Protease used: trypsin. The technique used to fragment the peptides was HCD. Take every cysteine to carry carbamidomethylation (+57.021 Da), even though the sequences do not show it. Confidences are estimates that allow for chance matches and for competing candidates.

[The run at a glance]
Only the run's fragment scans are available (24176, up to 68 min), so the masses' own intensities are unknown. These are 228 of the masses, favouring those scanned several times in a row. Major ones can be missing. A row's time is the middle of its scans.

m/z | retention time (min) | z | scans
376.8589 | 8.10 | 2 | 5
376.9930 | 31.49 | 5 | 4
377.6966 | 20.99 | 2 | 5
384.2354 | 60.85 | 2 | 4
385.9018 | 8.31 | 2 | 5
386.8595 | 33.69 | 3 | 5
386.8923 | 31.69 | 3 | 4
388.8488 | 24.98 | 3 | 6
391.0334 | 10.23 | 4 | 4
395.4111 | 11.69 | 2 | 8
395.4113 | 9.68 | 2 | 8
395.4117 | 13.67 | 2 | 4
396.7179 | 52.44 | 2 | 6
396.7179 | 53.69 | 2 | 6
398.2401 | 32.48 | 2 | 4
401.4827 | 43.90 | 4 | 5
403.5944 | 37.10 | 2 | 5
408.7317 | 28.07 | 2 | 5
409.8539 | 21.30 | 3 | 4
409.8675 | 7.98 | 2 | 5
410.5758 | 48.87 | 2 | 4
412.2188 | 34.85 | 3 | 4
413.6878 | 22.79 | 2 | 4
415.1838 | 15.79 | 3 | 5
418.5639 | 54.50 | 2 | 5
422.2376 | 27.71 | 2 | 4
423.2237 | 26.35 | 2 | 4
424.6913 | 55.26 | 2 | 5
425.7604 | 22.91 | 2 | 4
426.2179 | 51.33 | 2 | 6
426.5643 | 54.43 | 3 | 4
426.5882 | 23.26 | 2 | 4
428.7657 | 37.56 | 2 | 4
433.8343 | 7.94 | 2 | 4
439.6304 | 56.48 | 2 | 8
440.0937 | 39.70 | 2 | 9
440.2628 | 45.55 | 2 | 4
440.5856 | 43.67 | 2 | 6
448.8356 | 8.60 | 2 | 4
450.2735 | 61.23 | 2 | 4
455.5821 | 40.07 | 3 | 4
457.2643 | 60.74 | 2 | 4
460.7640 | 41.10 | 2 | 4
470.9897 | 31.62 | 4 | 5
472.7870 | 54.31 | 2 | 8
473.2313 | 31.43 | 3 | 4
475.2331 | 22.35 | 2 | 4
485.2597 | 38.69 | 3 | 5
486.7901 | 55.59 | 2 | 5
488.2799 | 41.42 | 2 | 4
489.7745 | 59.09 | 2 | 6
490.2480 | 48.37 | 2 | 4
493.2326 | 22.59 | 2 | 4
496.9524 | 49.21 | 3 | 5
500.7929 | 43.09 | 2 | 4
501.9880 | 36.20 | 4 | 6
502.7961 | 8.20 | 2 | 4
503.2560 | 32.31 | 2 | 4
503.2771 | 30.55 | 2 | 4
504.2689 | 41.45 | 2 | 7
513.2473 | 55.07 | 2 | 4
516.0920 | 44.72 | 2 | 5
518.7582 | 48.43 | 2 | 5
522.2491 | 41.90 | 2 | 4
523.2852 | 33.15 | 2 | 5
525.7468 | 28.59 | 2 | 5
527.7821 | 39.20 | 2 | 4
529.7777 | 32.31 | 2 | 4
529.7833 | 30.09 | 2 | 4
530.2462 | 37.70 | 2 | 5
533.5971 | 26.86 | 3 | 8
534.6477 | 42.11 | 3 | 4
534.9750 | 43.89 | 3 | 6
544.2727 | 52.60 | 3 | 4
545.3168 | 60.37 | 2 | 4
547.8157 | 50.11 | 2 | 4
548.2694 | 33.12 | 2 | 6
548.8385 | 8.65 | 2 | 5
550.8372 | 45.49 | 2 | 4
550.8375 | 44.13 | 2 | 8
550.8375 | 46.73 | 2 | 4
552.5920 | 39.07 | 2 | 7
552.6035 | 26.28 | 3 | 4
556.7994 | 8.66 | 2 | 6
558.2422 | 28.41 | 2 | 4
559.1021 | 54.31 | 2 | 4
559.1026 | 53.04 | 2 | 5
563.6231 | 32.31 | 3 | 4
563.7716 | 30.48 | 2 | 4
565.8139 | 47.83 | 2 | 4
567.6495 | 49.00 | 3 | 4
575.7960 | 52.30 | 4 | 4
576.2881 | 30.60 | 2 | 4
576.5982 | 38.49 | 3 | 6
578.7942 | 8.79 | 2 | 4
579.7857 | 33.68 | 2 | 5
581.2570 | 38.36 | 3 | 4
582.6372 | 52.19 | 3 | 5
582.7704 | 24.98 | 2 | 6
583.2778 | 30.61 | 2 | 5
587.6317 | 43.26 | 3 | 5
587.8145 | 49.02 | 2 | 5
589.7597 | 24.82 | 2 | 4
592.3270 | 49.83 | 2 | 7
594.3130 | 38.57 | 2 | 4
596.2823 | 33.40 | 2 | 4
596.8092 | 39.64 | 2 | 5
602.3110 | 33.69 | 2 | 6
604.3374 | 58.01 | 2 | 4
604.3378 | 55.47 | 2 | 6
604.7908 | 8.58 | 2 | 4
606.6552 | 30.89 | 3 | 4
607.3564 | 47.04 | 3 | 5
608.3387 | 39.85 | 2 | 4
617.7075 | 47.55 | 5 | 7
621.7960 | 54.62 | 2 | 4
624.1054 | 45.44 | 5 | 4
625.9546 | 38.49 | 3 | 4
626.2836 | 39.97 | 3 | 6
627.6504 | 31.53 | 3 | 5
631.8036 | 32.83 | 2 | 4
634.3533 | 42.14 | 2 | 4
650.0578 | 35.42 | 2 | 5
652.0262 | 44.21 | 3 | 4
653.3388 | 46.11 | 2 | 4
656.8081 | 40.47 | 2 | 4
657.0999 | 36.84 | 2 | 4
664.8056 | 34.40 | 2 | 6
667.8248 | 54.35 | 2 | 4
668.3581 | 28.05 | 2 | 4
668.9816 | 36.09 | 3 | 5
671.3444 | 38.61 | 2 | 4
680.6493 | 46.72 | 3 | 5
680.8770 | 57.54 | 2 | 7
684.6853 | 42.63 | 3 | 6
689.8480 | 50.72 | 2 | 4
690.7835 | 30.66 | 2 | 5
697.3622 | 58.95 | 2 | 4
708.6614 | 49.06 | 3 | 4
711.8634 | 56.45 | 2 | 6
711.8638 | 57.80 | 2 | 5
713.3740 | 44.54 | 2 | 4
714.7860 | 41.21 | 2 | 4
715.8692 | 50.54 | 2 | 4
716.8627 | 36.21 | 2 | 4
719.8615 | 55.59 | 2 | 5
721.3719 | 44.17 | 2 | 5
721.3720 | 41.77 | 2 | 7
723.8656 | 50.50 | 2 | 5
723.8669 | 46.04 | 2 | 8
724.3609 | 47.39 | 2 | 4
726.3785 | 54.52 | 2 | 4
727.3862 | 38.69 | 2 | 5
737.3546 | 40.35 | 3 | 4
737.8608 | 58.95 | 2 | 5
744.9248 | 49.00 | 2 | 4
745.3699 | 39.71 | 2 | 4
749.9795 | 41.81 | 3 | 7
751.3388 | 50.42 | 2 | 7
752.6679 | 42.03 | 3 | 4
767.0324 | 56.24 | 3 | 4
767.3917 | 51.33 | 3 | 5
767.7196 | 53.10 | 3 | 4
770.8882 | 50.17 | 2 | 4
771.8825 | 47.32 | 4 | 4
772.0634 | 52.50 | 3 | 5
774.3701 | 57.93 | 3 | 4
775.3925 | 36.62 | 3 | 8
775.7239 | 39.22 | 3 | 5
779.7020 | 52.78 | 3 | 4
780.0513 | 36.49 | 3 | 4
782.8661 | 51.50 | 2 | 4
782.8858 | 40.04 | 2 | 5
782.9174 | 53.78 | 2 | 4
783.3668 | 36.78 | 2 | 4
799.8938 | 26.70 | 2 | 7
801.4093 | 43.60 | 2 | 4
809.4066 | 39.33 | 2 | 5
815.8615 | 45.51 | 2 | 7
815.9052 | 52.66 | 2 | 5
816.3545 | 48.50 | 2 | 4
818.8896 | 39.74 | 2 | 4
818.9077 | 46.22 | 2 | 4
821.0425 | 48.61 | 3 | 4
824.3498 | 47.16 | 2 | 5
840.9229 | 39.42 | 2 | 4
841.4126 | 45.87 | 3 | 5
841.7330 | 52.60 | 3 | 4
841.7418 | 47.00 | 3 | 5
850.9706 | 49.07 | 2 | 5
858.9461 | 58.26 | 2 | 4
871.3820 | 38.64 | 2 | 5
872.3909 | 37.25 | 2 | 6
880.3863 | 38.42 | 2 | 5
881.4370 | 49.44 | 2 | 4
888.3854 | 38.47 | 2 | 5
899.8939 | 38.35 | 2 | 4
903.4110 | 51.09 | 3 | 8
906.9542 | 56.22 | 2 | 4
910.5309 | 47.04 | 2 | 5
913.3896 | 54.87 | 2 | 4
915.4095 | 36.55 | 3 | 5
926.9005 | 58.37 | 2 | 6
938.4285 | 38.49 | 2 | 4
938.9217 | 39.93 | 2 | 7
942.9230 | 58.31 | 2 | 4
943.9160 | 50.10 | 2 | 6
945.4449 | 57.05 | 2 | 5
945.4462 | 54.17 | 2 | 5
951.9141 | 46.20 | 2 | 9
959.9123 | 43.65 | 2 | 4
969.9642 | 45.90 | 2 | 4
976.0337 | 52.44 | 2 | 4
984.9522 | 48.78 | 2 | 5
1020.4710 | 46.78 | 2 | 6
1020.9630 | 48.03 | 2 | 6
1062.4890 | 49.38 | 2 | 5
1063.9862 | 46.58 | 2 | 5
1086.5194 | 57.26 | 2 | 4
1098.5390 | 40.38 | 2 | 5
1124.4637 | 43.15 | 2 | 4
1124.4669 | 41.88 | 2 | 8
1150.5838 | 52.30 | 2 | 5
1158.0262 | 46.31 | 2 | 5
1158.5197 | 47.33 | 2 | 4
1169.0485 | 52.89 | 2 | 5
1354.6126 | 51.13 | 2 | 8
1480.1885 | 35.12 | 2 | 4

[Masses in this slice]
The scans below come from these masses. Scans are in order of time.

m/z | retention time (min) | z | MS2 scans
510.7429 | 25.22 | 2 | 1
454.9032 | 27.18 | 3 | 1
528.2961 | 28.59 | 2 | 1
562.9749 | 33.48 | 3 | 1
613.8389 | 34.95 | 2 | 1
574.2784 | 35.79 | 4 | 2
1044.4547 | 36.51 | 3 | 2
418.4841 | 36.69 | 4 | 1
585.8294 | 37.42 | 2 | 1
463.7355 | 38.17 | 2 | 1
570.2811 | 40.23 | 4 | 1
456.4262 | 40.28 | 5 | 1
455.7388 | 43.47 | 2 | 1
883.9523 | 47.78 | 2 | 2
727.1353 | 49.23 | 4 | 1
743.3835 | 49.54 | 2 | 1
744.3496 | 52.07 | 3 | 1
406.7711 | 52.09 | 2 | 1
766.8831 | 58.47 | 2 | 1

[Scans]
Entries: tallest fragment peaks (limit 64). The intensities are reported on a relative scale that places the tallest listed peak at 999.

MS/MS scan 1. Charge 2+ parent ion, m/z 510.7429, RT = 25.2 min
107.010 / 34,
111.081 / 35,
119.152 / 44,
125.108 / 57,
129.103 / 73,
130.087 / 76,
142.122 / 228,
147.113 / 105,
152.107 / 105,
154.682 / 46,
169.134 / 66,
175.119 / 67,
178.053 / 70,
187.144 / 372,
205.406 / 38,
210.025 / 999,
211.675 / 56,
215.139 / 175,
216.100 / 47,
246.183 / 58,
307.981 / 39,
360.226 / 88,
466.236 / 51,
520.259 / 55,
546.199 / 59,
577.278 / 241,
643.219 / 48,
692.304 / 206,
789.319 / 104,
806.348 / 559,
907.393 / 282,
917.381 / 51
Call: LTNDGCNVK
Match probability: 0.99
What each peak is:
m/z 129.103: y(1)-H2O
m/z 130.087: y(1)-NH3
m/z 147.113: y(1)
m/z 187.144: a(2)
m/z 215.139: b(2)
m/z 216.100: internal-TN
m/z 246.183: y(2)
m/z 360.226: y(3)
m/z 520.259: y(4)
m/z 577.278: y(5)
m/z 692.304: y(6)
m/z 789.319: y(7)-NH3
m/z 806.348: y(7)
m/z 907.393: y(8)

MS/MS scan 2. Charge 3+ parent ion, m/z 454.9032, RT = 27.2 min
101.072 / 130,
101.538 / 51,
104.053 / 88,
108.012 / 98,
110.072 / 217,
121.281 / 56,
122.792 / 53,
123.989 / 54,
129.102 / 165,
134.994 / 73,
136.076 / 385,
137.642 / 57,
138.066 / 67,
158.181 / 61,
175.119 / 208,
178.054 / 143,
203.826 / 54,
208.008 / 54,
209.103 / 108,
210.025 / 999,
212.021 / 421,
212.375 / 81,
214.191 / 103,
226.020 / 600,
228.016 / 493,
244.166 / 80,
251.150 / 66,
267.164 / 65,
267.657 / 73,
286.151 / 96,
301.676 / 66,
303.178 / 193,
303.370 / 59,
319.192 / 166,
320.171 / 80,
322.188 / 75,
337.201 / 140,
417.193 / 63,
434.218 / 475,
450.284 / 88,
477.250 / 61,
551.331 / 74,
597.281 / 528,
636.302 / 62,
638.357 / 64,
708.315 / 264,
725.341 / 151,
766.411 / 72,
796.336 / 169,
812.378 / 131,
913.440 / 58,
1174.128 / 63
Call: KAHLTSQYMQR
Match probability: 0.99
What each peak is:
m/z 101.072: Imm-Q
m/z 104.053: Imm-M
m/z 110.072: Imm-H
m/z 136.076: Imm-Y
m/z 175.119: y(1)
m/z 209.103: y(3)-NH3++
m/z 251.150: internal-HL
m/z 267.164: b(5)-H2O++
m/z 267.657: b(5)-NH3++
m/z 286.151: y(2)-NH3
m/z 303.178: y(2)
m/z 319.192: b(3)-H2O
m/z 320.171: b(3)-NH3
m/z 322.188: internal-AHL
m/z 337.201: b(3)
m/z 417.193: y(3)-NH3
m/z 434.218: y(3)
m/z 450.284: b(4)
m/z 551.331: b(5)
m/z 597.281: y(4)
m/z 638.357: b(6)
m/z 708.315: y(5)-NH3
m/z 725.341: y(5)
m/z 766.411: b(7)
m/z 812.378: y(6)

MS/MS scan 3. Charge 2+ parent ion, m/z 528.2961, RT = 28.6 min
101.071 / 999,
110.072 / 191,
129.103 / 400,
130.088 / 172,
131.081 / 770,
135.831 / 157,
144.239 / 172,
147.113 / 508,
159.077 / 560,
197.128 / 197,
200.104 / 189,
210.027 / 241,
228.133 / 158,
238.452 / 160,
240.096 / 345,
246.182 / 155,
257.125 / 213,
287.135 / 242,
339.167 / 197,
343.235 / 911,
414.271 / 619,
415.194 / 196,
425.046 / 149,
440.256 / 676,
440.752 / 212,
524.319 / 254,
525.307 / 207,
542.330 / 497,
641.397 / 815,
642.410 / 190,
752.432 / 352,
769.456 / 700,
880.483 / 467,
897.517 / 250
Call: SAQQVQAPVK
Match probability: 0.99
What each peak is:
m/z 101.071: Imm-Q
m/z 129.103: y(1)-H2O
m/z 130.088: y(1)-NH3
m/z 131.081: a(2)
m/z 147.113: y(1)
m/z 159.077: b(2)
m/z 197.128: internal-PV
m/z 200.104: internal-AQ
m/z 228.133: internal-QV
m/z 246.182: y(2)
m/z 257.125: internal-QQ
m/z 287.135: b(3)
m/z 343.235: y(3)
m/z 414.271: y(4)
m/z 415.194: b(4)
m/z 440.752: y(8)-NH3++
m/z 525.307: y(5)-NH3
m/z 542.330: y(5)
m/z 641.397: y(6)
m/z 752.432: y(7)-NH3
m/z 769.456: y(7)
m/z 880.483: y(8)-NH3
m/z 897.517: y(8)

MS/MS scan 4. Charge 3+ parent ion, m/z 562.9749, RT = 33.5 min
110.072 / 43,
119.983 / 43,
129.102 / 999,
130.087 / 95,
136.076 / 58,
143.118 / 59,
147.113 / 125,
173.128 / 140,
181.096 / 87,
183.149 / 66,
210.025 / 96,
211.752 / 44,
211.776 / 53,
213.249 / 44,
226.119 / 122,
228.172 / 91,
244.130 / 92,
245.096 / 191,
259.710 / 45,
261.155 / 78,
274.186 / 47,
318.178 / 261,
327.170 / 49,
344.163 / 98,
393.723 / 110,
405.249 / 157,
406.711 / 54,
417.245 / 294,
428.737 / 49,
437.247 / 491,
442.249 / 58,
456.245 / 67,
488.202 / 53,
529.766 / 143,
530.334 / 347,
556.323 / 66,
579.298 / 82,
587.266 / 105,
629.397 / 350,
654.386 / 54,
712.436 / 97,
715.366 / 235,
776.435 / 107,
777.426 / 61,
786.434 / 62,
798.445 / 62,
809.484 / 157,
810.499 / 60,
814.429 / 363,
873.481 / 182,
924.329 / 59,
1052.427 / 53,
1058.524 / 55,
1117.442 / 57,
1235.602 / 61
Call: VKDKEDVPM[Oxidation]VLVGNK
Match probability: 0.99
What each peak is:
m/z 129.102: y(1)-H2O
m/z 130.087: y(1)-NH3
m/z 147.113: y(1)
m/z 228.172: b(2)
m/z 244.130: y(2)-NH3
m/z 245.096: internal-PM[Oxidation]
m/z 261.155: y(2)
m/z 318.178: y(3)
m/z 344.163: internal-VPM[Oxidation]
m/z 405.249: y(8)-CH4SO++
m/z 417.245: y(4)
m/z 428.737: y(8)-NH3++
m/z 437.247: y(8)++
m/z 456.245: b(8)++
m/z 488.202: internal-DKED
m/z 529.766: b(9)++
m/z 530.334: y(5)
m/z 579.298: b(10)++
m/z 629.397: y(6)
m/z 712.436: y(7)-CH4SO
m/z 715.366: b(6)
m/z 776.435: y(7)
m/z 786.434: a(7)
m/z 809.484: y(8)-CH4SO
m/z 814.429: b(7)
m/z 873.481: y(8)
m/z 1058.524: b(9)

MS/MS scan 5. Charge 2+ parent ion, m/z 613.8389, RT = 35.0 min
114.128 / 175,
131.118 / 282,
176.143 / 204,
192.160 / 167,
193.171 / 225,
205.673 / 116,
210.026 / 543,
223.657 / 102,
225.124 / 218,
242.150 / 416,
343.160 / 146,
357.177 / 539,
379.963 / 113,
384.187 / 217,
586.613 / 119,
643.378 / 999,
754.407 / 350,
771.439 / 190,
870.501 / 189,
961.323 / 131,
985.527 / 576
Call: LQDVQPSAQLK
Match probability: 0.90
What each peak is:
m/z 225.124: b(2)-NH3
m/z 242.150: b(2)
m/z 343.160: internal-QDV
m/z 357.177: b(3)
m/z 384.187: internal-QPSA
m/z 643.378: y(6)
m/z 754.407: y(7)-NH3
m/z 771.439: y(7)
m/z 870.501: y(8)
m/z 985.527: y(9)

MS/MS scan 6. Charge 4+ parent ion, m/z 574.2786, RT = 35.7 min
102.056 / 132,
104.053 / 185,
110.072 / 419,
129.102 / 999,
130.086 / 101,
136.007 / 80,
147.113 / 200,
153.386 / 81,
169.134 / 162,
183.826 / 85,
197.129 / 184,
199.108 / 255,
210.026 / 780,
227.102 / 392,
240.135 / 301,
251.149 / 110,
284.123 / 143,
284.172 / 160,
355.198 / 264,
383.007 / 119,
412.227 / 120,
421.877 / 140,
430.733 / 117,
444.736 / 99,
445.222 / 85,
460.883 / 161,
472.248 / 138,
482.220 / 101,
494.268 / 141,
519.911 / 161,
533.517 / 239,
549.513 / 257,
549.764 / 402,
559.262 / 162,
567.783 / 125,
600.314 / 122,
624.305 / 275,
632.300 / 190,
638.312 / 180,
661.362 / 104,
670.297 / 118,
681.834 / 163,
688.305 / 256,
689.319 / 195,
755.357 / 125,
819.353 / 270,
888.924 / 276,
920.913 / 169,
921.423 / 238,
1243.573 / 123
Call: VPEKPADLHM[Oxidation]VEIMEM[Oxidation]QHK
Match probability: 0.99
What each peak is:
m/z 102.056: Imm-E
m/z 104.053: Imm-M
m/z 110.072: Imm-H
m/z 129.102: y(1)-H2O
m/z 130.086: y(1)-NH3
m/z 147.113: y(1)
m/z 169.134: a(2)
m/z 197.129: b(2)
m/z 284.123: internal-PAD
m/z 284.172: y(2)
m/z 355.198: internal-PEK
m/z 412.227: y(3)
m/z 482.220: y(11)+++
m/z 494.268: b(9)++
m/z 519.911: y(12)+++
m/z 549.513: y(18)++++
m/z 549.764: y(18)++++ M+1
m/z 559.262: y(4)
m/z 567.783: b(10)++
m/z 624.305: y(5)-CH4SO
m/z 638.312: internal-PEKPAD
m/z 670.297: y(5)-H2O
m/z 681.834: b(12)++
m/z 688.305: y(5)
m/z 819.353: y(6)
m/z 888.924: y(15)-CH4SO++
m/z 920.913: y(15)++
m/z 1243.573: y(10)-CH4SO

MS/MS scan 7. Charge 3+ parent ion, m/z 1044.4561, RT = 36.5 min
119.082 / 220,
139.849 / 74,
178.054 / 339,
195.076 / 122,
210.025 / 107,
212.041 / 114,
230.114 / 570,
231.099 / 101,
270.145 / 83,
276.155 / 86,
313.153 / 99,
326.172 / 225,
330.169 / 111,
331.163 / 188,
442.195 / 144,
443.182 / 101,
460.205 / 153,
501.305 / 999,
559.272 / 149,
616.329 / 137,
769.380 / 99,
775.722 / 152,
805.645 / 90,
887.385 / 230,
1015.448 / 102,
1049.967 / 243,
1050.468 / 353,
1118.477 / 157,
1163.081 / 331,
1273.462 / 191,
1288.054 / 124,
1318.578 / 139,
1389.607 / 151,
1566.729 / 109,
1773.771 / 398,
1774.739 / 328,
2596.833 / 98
Call: TQTEVGSGDGTPVEPESAAEAEEEDDPKEK
Match probability: 0.90
What each peak is:
m/z 230.114: b(2)
m/z 231.099: internal-TE
m/z 276.155: y(2)
m/z 313.153: b(3)-H2O
m/z 326.172: internal-PVE
m/z 330.169: internal-TEV
m/z 331.163: b(3)
m/z 442.195: b(4)-H2O
m/z 443.182: b(4)-NH3
m/z 460.205: b(4)
m/z 501.305: y(4)
m/z 559.272: b(5)
m/z 616.329: y(5)
m/z 887.385: y(16)++
m/z 1015.448: b(11)-H2O
m/z 1049.967: y(19)++
m/z 1050.468: y(19)++ M+1
m/z 1118.477: y(9)
m/z 1318.578: y(11)
m/z 1389.607: y(12)
m/z 1773.771: y(16)

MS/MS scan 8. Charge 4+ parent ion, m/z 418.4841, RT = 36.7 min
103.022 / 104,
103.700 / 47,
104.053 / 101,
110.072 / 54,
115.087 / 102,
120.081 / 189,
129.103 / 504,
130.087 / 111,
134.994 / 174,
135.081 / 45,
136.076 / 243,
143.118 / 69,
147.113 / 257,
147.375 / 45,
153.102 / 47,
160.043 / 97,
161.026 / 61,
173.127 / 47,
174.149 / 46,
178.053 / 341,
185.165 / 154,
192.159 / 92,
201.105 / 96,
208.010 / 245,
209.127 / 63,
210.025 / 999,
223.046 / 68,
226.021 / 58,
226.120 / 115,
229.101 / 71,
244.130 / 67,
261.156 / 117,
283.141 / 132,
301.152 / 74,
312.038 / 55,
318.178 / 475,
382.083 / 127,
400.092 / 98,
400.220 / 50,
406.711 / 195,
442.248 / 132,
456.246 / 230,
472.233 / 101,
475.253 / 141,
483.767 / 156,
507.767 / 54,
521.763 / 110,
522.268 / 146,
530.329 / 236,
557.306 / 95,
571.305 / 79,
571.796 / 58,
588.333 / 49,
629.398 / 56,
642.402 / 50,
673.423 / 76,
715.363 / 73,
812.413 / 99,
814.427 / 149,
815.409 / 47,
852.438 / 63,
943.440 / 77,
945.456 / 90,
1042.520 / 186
Against scan 4, this peptide measures about 16.00 Da lighter. The peaks in common include scan 4's b(6), b(7), b(8)++, y(1), y(2), y(3), y(5) and y(6). Shifted by that mass, divided by the ion's charge: that scan's b(9) to 1042.520, b(9)++ to 521.763, b(10)++ to 571.305.
Call: VKDKEDVPMVLVGNK
Match probability: 0.99
What each peak is:
m/z 104.053: Imm-M
m/z 129.103: y(1)-H2O
m/z 130.087: y(1)-NH3
m/z 147.113: y(1)
m/z 209.127: y(4)++
m/z 244.130: y(2)-NH3
m/z 261.156: y(2)
m/z 301.152: y(3)-NH3
m/z 318.178: y(3)
m/z 400.220: y(4)-NH3
m/z 456.246: b(8)++
m/z 521.763: b(9)++
m/z 530.329: y(5)
m/z 571.305: b(10)++
m/z 629.398: y(6)
m/z 715.363: b(6)
m/z 814.427: b(7)
m/z 1042.520: b(9)

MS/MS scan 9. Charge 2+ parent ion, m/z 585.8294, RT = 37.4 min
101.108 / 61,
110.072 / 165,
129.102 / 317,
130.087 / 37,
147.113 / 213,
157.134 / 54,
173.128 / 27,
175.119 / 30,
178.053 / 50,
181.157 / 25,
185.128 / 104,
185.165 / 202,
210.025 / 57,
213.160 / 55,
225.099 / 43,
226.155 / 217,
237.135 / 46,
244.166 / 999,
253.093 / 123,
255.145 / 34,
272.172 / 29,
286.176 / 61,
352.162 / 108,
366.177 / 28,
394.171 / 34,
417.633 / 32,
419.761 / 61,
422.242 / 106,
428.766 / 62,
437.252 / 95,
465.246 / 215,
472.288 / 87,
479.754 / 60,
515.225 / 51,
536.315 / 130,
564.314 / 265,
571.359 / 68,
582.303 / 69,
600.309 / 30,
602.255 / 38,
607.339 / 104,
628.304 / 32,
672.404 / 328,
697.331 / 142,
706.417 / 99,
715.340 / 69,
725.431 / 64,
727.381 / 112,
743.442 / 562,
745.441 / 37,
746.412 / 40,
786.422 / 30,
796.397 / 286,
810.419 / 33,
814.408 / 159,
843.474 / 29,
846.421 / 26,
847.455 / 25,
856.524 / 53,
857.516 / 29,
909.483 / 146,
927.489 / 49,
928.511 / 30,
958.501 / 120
Call: VLDHVYSIPK
Match probability: 0.99
What each peak is:
m/z 101.108: Imm-K
m/z 110.072: Imm-H
m/z 129.102: y(1)-H2O
m/z 130.087: y(1)-NH3
m/z 147.113: y(1)
m/z 185.165: a(2)
m/z 213.160: b(2)
m/z 225.099: internal-DH-CO
m/z 226.155: y(2)-H2O
m/z 237.135: internal-HV
m/z 244.166: y(2)
m/z 253.093: internal-DH
m/z 352.162: internal-DHV
m/z 366.177: internal-LDH
m/z 422.242: y(7)++
m/z 437.252: a(4)
m/z 465.246: b(4)
m/z 479.754: y(8)++
m/z 515.225: internal-DHVY
m/z 564.314: b(5)
m/z 607.339: y(5)
m/z 706.417: y(6)
m/z 727.381: b(6)
m/z 796.397: b(7)-H2O
m/z 814.408: b(7)
m/z 843.474: y(7)
m/z 909.483: b(8)-H2O
m/z 927.489: b(8)
m/z 958.501: y(8)

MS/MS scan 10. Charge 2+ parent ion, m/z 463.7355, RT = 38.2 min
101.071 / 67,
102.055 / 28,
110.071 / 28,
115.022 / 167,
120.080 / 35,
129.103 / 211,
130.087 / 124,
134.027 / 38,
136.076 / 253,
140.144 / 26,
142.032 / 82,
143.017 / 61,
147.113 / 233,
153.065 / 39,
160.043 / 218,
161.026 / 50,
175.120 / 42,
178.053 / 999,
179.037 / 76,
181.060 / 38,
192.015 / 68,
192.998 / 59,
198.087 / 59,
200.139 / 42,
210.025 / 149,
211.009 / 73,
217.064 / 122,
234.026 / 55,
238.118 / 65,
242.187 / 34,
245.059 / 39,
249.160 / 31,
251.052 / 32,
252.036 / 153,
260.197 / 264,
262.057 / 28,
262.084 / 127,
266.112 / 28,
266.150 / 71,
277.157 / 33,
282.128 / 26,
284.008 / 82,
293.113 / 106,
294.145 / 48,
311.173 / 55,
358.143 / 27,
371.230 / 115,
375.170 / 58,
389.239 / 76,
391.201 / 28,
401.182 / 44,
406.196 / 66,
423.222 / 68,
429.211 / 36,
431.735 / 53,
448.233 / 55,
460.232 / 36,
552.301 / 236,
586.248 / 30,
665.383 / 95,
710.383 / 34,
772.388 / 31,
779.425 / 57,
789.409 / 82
Call: M[Oxidation]NLYELK
Match probability: 0.99
What each peak is:
m/z 102.055: Imm-E
m/z 129.103: y(1)-H2O
m/z 130.087: y(1)-NH3
m/z 136.076: Imm-Y
m/z 147.113: y(1)
m/z 198.087: b(2)-CH4SO
m/z 242.187: y(2)-H2O
m/z 245.059: b(2)-NH3
m/z 260.197: y(2)
m/z 262.084: b(2)
m/z 311.173: b(3)-CH4SO
m/z 358.143: b(3)-NH3
m/z 371.230: y(3)-H2O
m/z 375.170: b(3)
m/z 389.239: y(3)
m/z 406.196: internal-LYE
m/z 431.735: precursor-CH4SO++
m/z 552.301: y(4)
m/z 665.383: y(5)
m/z 779.425: y(6)

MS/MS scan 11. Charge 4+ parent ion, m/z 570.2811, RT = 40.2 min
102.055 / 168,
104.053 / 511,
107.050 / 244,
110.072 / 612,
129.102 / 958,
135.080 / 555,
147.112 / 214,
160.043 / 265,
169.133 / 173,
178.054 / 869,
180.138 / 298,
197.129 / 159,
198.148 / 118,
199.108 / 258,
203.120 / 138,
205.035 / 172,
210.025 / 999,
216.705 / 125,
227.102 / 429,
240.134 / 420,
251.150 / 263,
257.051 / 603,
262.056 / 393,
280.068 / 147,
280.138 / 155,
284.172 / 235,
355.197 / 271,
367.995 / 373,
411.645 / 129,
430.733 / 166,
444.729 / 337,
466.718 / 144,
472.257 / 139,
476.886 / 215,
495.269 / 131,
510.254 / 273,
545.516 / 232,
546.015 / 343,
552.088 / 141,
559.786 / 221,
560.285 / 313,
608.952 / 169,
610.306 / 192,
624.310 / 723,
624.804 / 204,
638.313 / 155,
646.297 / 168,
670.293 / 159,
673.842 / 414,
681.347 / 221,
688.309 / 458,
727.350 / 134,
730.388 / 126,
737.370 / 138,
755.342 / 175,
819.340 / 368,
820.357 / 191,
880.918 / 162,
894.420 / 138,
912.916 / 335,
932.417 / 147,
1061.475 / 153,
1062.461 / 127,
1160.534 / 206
Compared with scan 6, the neutral mass is about 15.99 Da lighter. The peaks in common include scan 6's b(2), y(1), y(2), y(5) and y(6). Shifted by that mass, divided by the ion's charge: scan 6's b(10)++ to 559.786, b(12)++ to 673.842, y(11)+++ to 476.886, y(15)++ to 912.916, y(18)++++ to 545.516.
Call: VPEKPADLHMVEIMEM[Oxidation]QHK
Match probability: 0.98
What each peak is:
m/z 102.055: Imm-E
m/z 104.053: Imm-M
m/z 110.072: Imm-H
m/z 129.102: y(1)-H2O
m/z 147.112: y(1)
m/z 169.133: a(2)
m/z 197.129: b(2)
m/z 280.138: y(4)++
m/z 284.172: y(2)
m/z 355.197: internal-PEK
m/z 466.718: y(7)++
m/z 476.886: y(11)+++
m/z 495.269: y(4)-CH4SO
m/z 545.516: y(18)++++
m/z 559.786: b(10)++
m/z 608.952: y(15)+++
m/z 624.310: y(5)-CH4SO
m/z 638.313: internal-PEKPAD
m/z 646.297: y(10)++
m/z 670.293: y(5)-H2O
m/z 673.842: b(12)++
m/z 688.309: y(5)
m/z 730.388: b(13)++
m/z 737.370: b(7)
m/z 819.340: y(6)
m/z 820.357: y(13)-NH3++
m/z 912.916: y(15)++
m/z 932.417: y(7)
m/z 1061.475: y(8)
m/z 1160.534: y(9)

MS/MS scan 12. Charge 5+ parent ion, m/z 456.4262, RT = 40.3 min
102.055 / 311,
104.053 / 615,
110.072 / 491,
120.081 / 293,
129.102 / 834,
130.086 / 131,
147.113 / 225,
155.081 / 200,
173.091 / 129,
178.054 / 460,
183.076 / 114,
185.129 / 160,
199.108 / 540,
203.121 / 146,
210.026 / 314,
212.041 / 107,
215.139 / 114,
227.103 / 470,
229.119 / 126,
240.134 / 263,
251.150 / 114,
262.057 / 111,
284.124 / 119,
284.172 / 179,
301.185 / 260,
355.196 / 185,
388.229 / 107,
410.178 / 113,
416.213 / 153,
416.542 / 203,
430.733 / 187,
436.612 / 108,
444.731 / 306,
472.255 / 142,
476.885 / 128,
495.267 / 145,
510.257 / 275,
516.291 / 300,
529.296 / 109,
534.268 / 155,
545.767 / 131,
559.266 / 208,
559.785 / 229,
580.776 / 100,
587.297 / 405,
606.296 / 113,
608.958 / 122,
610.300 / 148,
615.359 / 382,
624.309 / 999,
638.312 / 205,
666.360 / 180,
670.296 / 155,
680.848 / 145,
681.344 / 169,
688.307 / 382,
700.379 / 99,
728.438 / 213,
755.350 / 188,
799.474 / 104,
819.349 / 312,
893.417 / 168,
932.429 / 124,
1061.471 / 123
Same neutral mass as scan 11, at another charge and at about the same time. The peaks in common include that scan's y(1), y(2), y(5), y(6), y(7), y(8), y(11)+++ and y(15)+++.
Call: VPEKPADLHMVEIMEM[Oxidation]QHK
Match probability: 0.98
What each peak is:
m/z 102.055: Imm-E
m/z 104.053: Imm-M
m/z 110.072: Imm-H
m/z 129.102: y(1)-H2O
m/z 130.086: y(1)-NH3
m/z 147.113: y(1)
m/z 284.124: internal-PAD
m/z 284.172: y(2)
m/z 355.196: internal-PEK
m/z 410.178: y(6)++
m/z 436.612: y(18)^5
m/z 476.885: y(11)+++
m/z 495.267: y(4)-CH4SO
m/z 534.268: internal-PADLH
m/z 559.266: y(4)
m/z 559.785: b(10)++
m/z 580.776: y(9)++
m/z 608.958: y(15)+++
m/z 624.309: y(5)-CH4SO
m/z 638.312: internal-PEKPAD
m/z 670.296: y(5)-H2O
m/z 688.307: y(5)
m/z 755.350: y(6)-CH4SO
m/z 819.349: y(6)
m/z 932.429: y(7)
m/z 1061.471: y(8)

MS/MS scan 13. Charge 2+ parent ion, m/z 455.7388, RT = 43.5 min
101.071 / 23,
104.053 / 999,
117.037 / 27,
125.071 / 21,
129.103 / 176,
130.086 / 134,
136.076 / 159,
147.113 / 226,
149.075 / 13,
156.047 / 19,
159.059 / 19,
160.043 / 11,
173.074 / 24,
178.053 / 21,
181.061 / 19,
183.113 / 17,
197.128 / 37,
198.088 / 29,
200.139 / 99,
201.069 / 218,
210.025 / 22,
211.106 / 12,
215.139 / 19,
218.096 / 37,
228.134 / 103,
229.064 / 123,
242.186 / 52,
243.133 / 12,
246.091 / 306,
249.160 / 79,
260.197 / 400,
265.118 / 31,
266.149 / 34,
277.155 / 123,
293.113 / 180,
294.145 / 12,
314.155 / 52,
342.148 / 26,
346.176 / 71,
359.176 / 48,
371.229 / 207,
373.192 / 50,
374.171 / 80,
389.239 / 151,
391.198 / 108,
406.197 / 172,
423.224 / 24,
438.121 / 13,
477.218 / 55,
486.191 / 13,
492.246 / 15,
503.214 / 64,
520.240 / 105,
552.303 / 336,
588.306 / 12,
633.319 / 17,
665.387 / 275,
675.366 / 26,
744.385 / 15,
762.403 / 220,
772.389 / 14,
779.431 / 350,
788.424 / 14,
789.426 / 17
Relative to scan 10, this peptide measures about 15.99 Da lighter. Recurring here: that scan's y(1), y(2), y(3), y(4), y(5) and y(6). Moved by the same mass: that scan's b(2) to 246.091, b(3) to 359.176.
Call: MNLYELK
Match probability: 0.99
What each peak is:
m/z 104.053: Imm-M
m/z 129.103: y(1)-H2O
m/z 130.086: y(1)-NH3
m/z 136.076: Imm-Y
m/z 147.113: y(1)
m/z 200.139: internal-NL-CO
m/z 215.139: internal-EL-CO
m/z 218.096: a(2)
m/z 228.134: internal-NL
m/z 229.064: b(2)-NH3
m/z 242.186: y(2)-H2O
m/z 243.133: internal-EL
m/z 246.091: b(2)
m/z 249.160: internal-LY-CO
m/z 260.197: y(2)
m/z 265.118: internal-YE-CO
m/z 277.155: internal-LY
m/z 293.113: internal-YE
m/z 342.148: b(3)-NH3
m/z 359.176: b(3)
m/z 371.229: y(3)-H2O
m/z 389.239: y(3)
m/z 391.198: internal-NLY
m/z 406.197: internal-LYE
m/z 520.240: internal-NLYE
m/z 552.303: y(4)
m/z 665.387: y(5)
m/z 762.403: y(6)-NH3
m/z 779.431: y(6)

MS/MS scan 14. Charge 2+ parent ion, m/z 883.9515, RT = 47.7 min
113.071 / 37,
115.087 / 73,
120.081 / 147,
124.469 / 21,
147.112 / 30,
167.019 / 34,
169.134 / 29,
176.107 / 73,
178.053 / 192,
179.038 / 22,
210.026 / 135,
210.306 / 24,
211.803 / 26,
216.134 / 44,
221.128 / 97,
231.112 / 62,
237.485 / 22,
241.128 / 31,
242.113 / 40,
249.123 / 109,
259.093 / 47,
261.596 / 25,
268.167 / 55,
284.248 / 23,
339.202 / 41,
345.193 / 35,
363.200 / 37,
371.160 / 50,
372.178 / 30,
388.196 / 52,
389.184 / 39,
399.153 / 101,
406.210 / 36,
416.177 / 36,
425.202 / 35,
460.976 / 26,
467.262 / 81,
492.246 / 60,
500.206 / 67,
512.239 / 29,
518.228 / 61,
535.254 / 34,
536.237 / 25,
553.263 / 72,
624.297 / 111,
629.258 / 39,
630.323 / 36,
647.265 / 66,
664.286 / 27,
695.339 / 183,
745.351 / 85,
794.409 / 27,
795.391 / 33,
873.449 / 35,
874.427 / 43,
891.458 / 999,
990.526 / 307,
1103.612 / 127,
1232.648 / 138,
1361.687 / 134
Call: FTR[Deamidated]EEIVPVAAQYDK
Match probability: 0.90
What each peak is:
m/z 120.081: Imm-F
m/z 147.112: y(1)
m/z 221.128: a(2)
m/z 231.112: b(2)-H2O
m/z 249.123: b(2)
m/z 259.093: internal-EE
m/z 268.167: internal-PVA
m/z 339.202: internal-PVAA
m/z 372.178: internal-EEI
m/z 388.196: b(3)-H2O
m/z 389.184: b(3)-NH3
m/z 406.210: b(3)
m/z 416.177: internal-R[Deamidated]EE
m/z 425.202: y(3)
m/z 467.262: internal-PVAAQ
m/z 518.228: b(4)-NH3
m/z 535.254: b(4)
m/z 536.237: y(4)-NH3
m/z 553.263: y(4)
m/z 624.297: y(5)
m/z 630.323: internal-PVAAQY
m/z 647.265: b(5)-NH3
m/z 664.286: b(5)
m/z 695.339: y(6)
m/z 794.409: y(7)
m/z 873.449: y(8)-H2O
m/z 874.427: y(8)-NH3
m/z 891.458: y(8)
m/z 990.526: y(9)
m/z 1103.612: y(10)
m/z 1232.648: y(11)
m/z 1361.687: y(12)

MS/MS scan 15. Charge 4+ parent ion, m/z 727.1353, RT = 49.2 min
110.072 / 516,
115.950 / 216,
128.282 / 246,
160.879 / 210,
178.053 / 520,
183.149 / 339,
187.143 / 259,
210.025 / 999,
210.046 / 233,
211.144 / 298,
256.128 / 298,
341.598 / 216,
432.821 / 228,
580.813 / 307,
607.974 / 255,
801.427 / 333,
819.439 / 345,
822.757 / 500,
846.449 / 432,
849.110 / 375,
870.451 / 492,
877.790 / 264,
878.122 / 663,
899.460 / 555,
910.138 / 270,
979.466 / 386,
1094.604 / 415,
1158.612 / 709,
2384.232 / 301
Call: unassigned

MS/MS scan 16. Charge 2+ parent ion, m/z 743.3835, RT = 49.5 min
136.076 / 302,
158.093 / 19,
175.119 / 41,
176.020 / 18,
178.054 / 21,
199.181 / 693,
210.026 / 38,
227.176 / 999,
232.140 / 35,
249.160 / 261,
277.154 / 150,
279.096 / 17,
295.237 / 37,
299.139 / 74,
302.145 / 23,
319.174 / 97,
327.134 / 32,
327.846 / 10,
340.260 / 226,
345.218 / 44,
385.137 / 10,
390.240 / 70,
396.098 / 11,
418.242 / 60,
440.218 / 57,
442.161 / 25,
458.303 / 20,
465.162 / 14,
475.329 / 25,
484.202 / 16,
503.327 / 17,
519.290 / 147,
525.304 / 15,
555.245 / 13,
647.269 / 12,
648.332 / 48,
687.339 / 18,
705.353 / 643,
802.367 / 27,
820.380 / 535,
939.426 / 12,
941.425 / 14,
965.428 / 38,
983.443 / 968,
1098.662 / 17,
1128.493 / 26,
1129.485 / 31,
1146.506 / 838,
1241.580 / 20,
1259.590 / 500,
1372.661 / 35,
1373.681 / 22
Call: LLLYYDGETVSGR
Match probability: 0.99
What each peak is:
m/z 136.076: Imm-Y
m/z 158.093: y(1)-NH3
m/z 175.119: y(1)
m/z 199.181: a(2)
m/z 227.176: b(2)
m/z 232.140: y(2)
m/z 249.160: internal-LY-CO
m/z 277.154: internal-LY
m/z 279.096: internal-YD
m/z 299.139: internal-YY-CO
m/z 302.145: y(3)-NH3
m/z 319.174: y(3)
m/z 327.134: internal-YY
m/z 340.260: b(3)
m/z 390.240: internal-LLY
m/z 418.242: y(4)
m/z 440.218: internal-LYY
m/z 442.161: internal-YYD
m/z 465.162: internal-YDGE
m/z 475.329: a(4)
m/z 503.327: b(4)
m/z 519.290: y(5)
m/z 555.245: internal-LYYD
m/z 648.332: y(6)
m/z 687.339: y(7)-H2O
m/z 705.353: y(7)
m/z 802.367: y(8)-H2O
m/z 820.380: y(8)
m/z 965.428: y(9)-H2O
m/z 983.443: y(9)
m/z 1128.493: y(10)-H2O
m/z 1129.485: y(10)-NH3
m/z 1146.506: y(10)
m/z 1241.580: y(11)-H2O
m/z 1259.590: y(11)

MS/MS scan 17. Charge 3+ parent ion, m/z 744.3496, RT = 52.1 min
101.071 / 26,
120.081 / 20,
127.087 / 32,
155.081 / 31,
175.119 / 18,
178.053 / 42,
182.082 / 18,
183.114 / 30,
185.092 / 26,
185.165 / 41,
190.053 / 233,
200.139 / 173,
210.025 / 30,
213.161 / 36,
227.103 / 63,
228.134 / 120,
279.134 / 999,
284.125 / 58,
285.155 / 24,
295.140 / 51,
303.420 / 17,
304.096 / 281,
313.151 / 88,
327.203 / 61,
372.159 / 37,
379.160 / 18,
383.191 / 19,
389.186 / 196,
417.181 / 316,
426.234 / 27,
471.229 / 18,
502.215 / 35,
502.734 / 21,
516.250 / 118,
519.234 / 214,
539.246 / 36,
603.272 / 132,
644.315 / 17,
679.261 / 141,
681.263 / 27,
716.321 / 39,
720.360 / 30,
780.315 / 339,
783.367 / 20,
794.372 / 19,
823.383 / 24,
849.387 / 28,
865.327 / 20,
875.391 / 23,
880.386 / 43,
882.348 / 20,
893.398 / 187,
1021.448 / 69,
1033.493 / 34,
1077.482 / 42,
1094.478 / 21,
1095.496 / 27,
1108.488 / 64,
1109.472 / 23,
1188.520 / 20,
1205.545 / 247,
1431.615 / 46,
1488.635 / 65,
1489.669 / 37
Call: [Acetyl]-M[Oxidation]NIVQVGPEPSQITCPSCR
Match probability: 0.99
What each peak is:
m/z 101.071: Imm-Q
m/z 127.087: internal-GP-CO
m/z 155.081: internal-GP
m/z 175.119: y(1)
m/z 185.092: internal-PS
m/z 185.165: internal-IV-CO
m/z 190.053: b(1)
m/z 200.139: internal-NI-CO
m/z 213.161: internal-IV
m/z 227.103: internal-PE
m/z 228.134: internal-NI
m/z 284.125: internal-GPE
m/z 285.155: internal-QVG
m/z 295.140: internal-PSQ-H2O
m/z 304.096: b(2)
m/z 313.151: internal-PSQ
m/z 327.203: internal-NIV
m/z 383.191: internal-VGPE
m/z 389.186: a(3)
m/z 417.181: b(3)
m/z 426.234: internal-PSQI
m/z 502.215: y(4)-NH3
m/z 516.250: b(4)
m/z 519.234: y(4)
m/z 539.246: internal-PEPSQ
m/z 603.272: y(10)++
m/z 644.315: b(5)
m/z 679.261: y(5)
m/z 716.321: y(12)++
m/z 780.315: y(6)
m/z 783.367: b(7)-NH3
m/z 794.372: y(14)++
m/z 849.387: y(15)-H2O++
m/z 875.391: y(7)-H2O
m/z 893.398: y(7)
m/z 1021.448: y(8)
m/z 1108.488: y(9)
m/z 1188.520: y(10)-NH3
m/z 1205.545: y(10)
m/z 1431.615: y(12)
m/z 1488.635: y(13)

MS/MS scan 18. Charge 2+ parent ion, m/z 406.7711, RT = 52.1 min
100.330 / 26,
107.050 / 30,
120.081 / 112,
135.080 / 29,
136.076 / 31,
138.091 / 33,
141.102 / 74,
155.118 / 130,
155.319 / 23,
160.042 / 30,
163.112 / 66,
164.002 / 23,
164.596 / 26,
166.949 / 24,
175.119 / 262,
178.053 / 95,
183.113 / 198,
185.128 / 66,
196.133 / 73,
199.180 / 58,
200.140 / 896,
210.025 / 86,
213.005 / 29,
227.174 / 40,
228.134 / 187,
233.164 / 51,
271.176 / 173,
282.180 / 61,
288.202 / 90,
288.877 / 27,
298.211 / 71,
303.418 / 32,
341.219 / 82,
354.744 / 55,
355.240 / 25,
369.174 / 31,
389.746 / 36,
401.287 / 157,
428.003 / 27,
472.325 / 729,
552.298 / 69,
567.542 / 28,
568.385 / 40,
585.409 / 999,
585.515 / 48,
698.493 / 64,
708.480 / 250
Call: NLLAILR
Match probability: 0.99
What each peak is:
m/z 175.119: y(1)
m/z 185.128: internal-LA
m/z 199.180: internal-LL-CO
m/z 200.140: a(2)
m/z 227.174: internal-LL
m/z 228.134: b(2)
m/z 271.176: y(2)-NH3
m/z 288.202: y(2)
m/z 298.211: internal-LLA
m/z 341.219: b(3)
m/z 401.287: y(3)
m/z 472.325: y(4)
m/z 568.385: y(5)-NH3
m/z 585.409: y(5)
m/z 698.493: y(6)

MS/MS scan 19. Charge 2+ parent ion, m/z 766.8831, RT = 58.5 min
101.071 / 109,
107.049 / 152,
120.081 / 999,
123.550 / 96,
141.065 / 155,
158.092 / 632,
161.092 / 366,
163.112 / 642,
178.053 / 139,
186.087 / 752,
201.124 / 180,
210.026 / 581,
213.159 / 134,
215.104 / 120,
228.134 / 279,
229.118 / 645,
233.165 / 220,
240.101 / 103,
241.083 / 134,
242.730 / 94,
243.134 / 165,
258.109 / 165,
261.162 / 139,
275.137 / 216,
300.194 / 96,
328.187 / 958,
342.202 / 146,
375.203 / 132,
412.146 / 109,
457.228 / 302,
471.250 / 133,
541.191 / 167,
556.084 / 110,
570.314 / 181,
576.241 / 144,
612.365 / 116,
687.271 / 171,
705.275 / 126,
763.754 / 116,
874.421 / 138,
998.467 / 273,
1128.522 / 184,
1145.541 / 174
Call: no peptide assigned

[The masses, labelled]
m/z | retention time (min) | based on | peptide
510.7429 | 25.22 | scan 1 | LTNDGCNVK
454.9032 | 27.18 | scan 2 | KAHLTSQYMQR
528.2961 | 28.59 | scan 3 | SAQQVQAPVK
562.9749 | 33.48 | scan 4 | VKDKEDVPM[Oxidation]VLVGNK
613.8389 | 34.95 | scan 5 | LQDVQPSAQLK
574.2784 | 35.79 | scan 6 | VPEKPADLHM[Oxidation]VEIMEM[Oxidation]QHK
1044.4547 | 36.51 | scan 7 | TQTEVGSGDGTPVEPESAAEAEEEDDPKEK
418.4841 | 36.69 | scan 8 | VKDKEDVPMVLVGNK
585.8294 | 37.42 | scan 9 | VLDHVYSIPK
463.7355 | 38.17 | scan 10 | M[Oxidation]NLYELK
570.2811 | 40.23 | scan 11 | VPEKPADLHMVEIMEM[Oxidation]QHK
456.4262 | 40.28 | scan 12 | VPEKPADLHMVEIMEM[Oxidation]QHK
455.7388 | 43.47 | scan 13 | MNLYELK
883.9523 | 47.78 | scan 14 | FTR[Deamidated]EEIVPVAAQYDK
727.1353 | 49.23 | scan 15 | unknown
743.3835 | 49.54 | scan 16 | LLLYYDGETVSGR
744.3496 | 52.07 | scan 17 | [Acetyl]-M[Oxidation]NIVQVGPEPSQITCPSCR
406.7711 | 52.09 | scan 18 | NLLAILR
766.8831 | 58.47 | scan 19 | unknown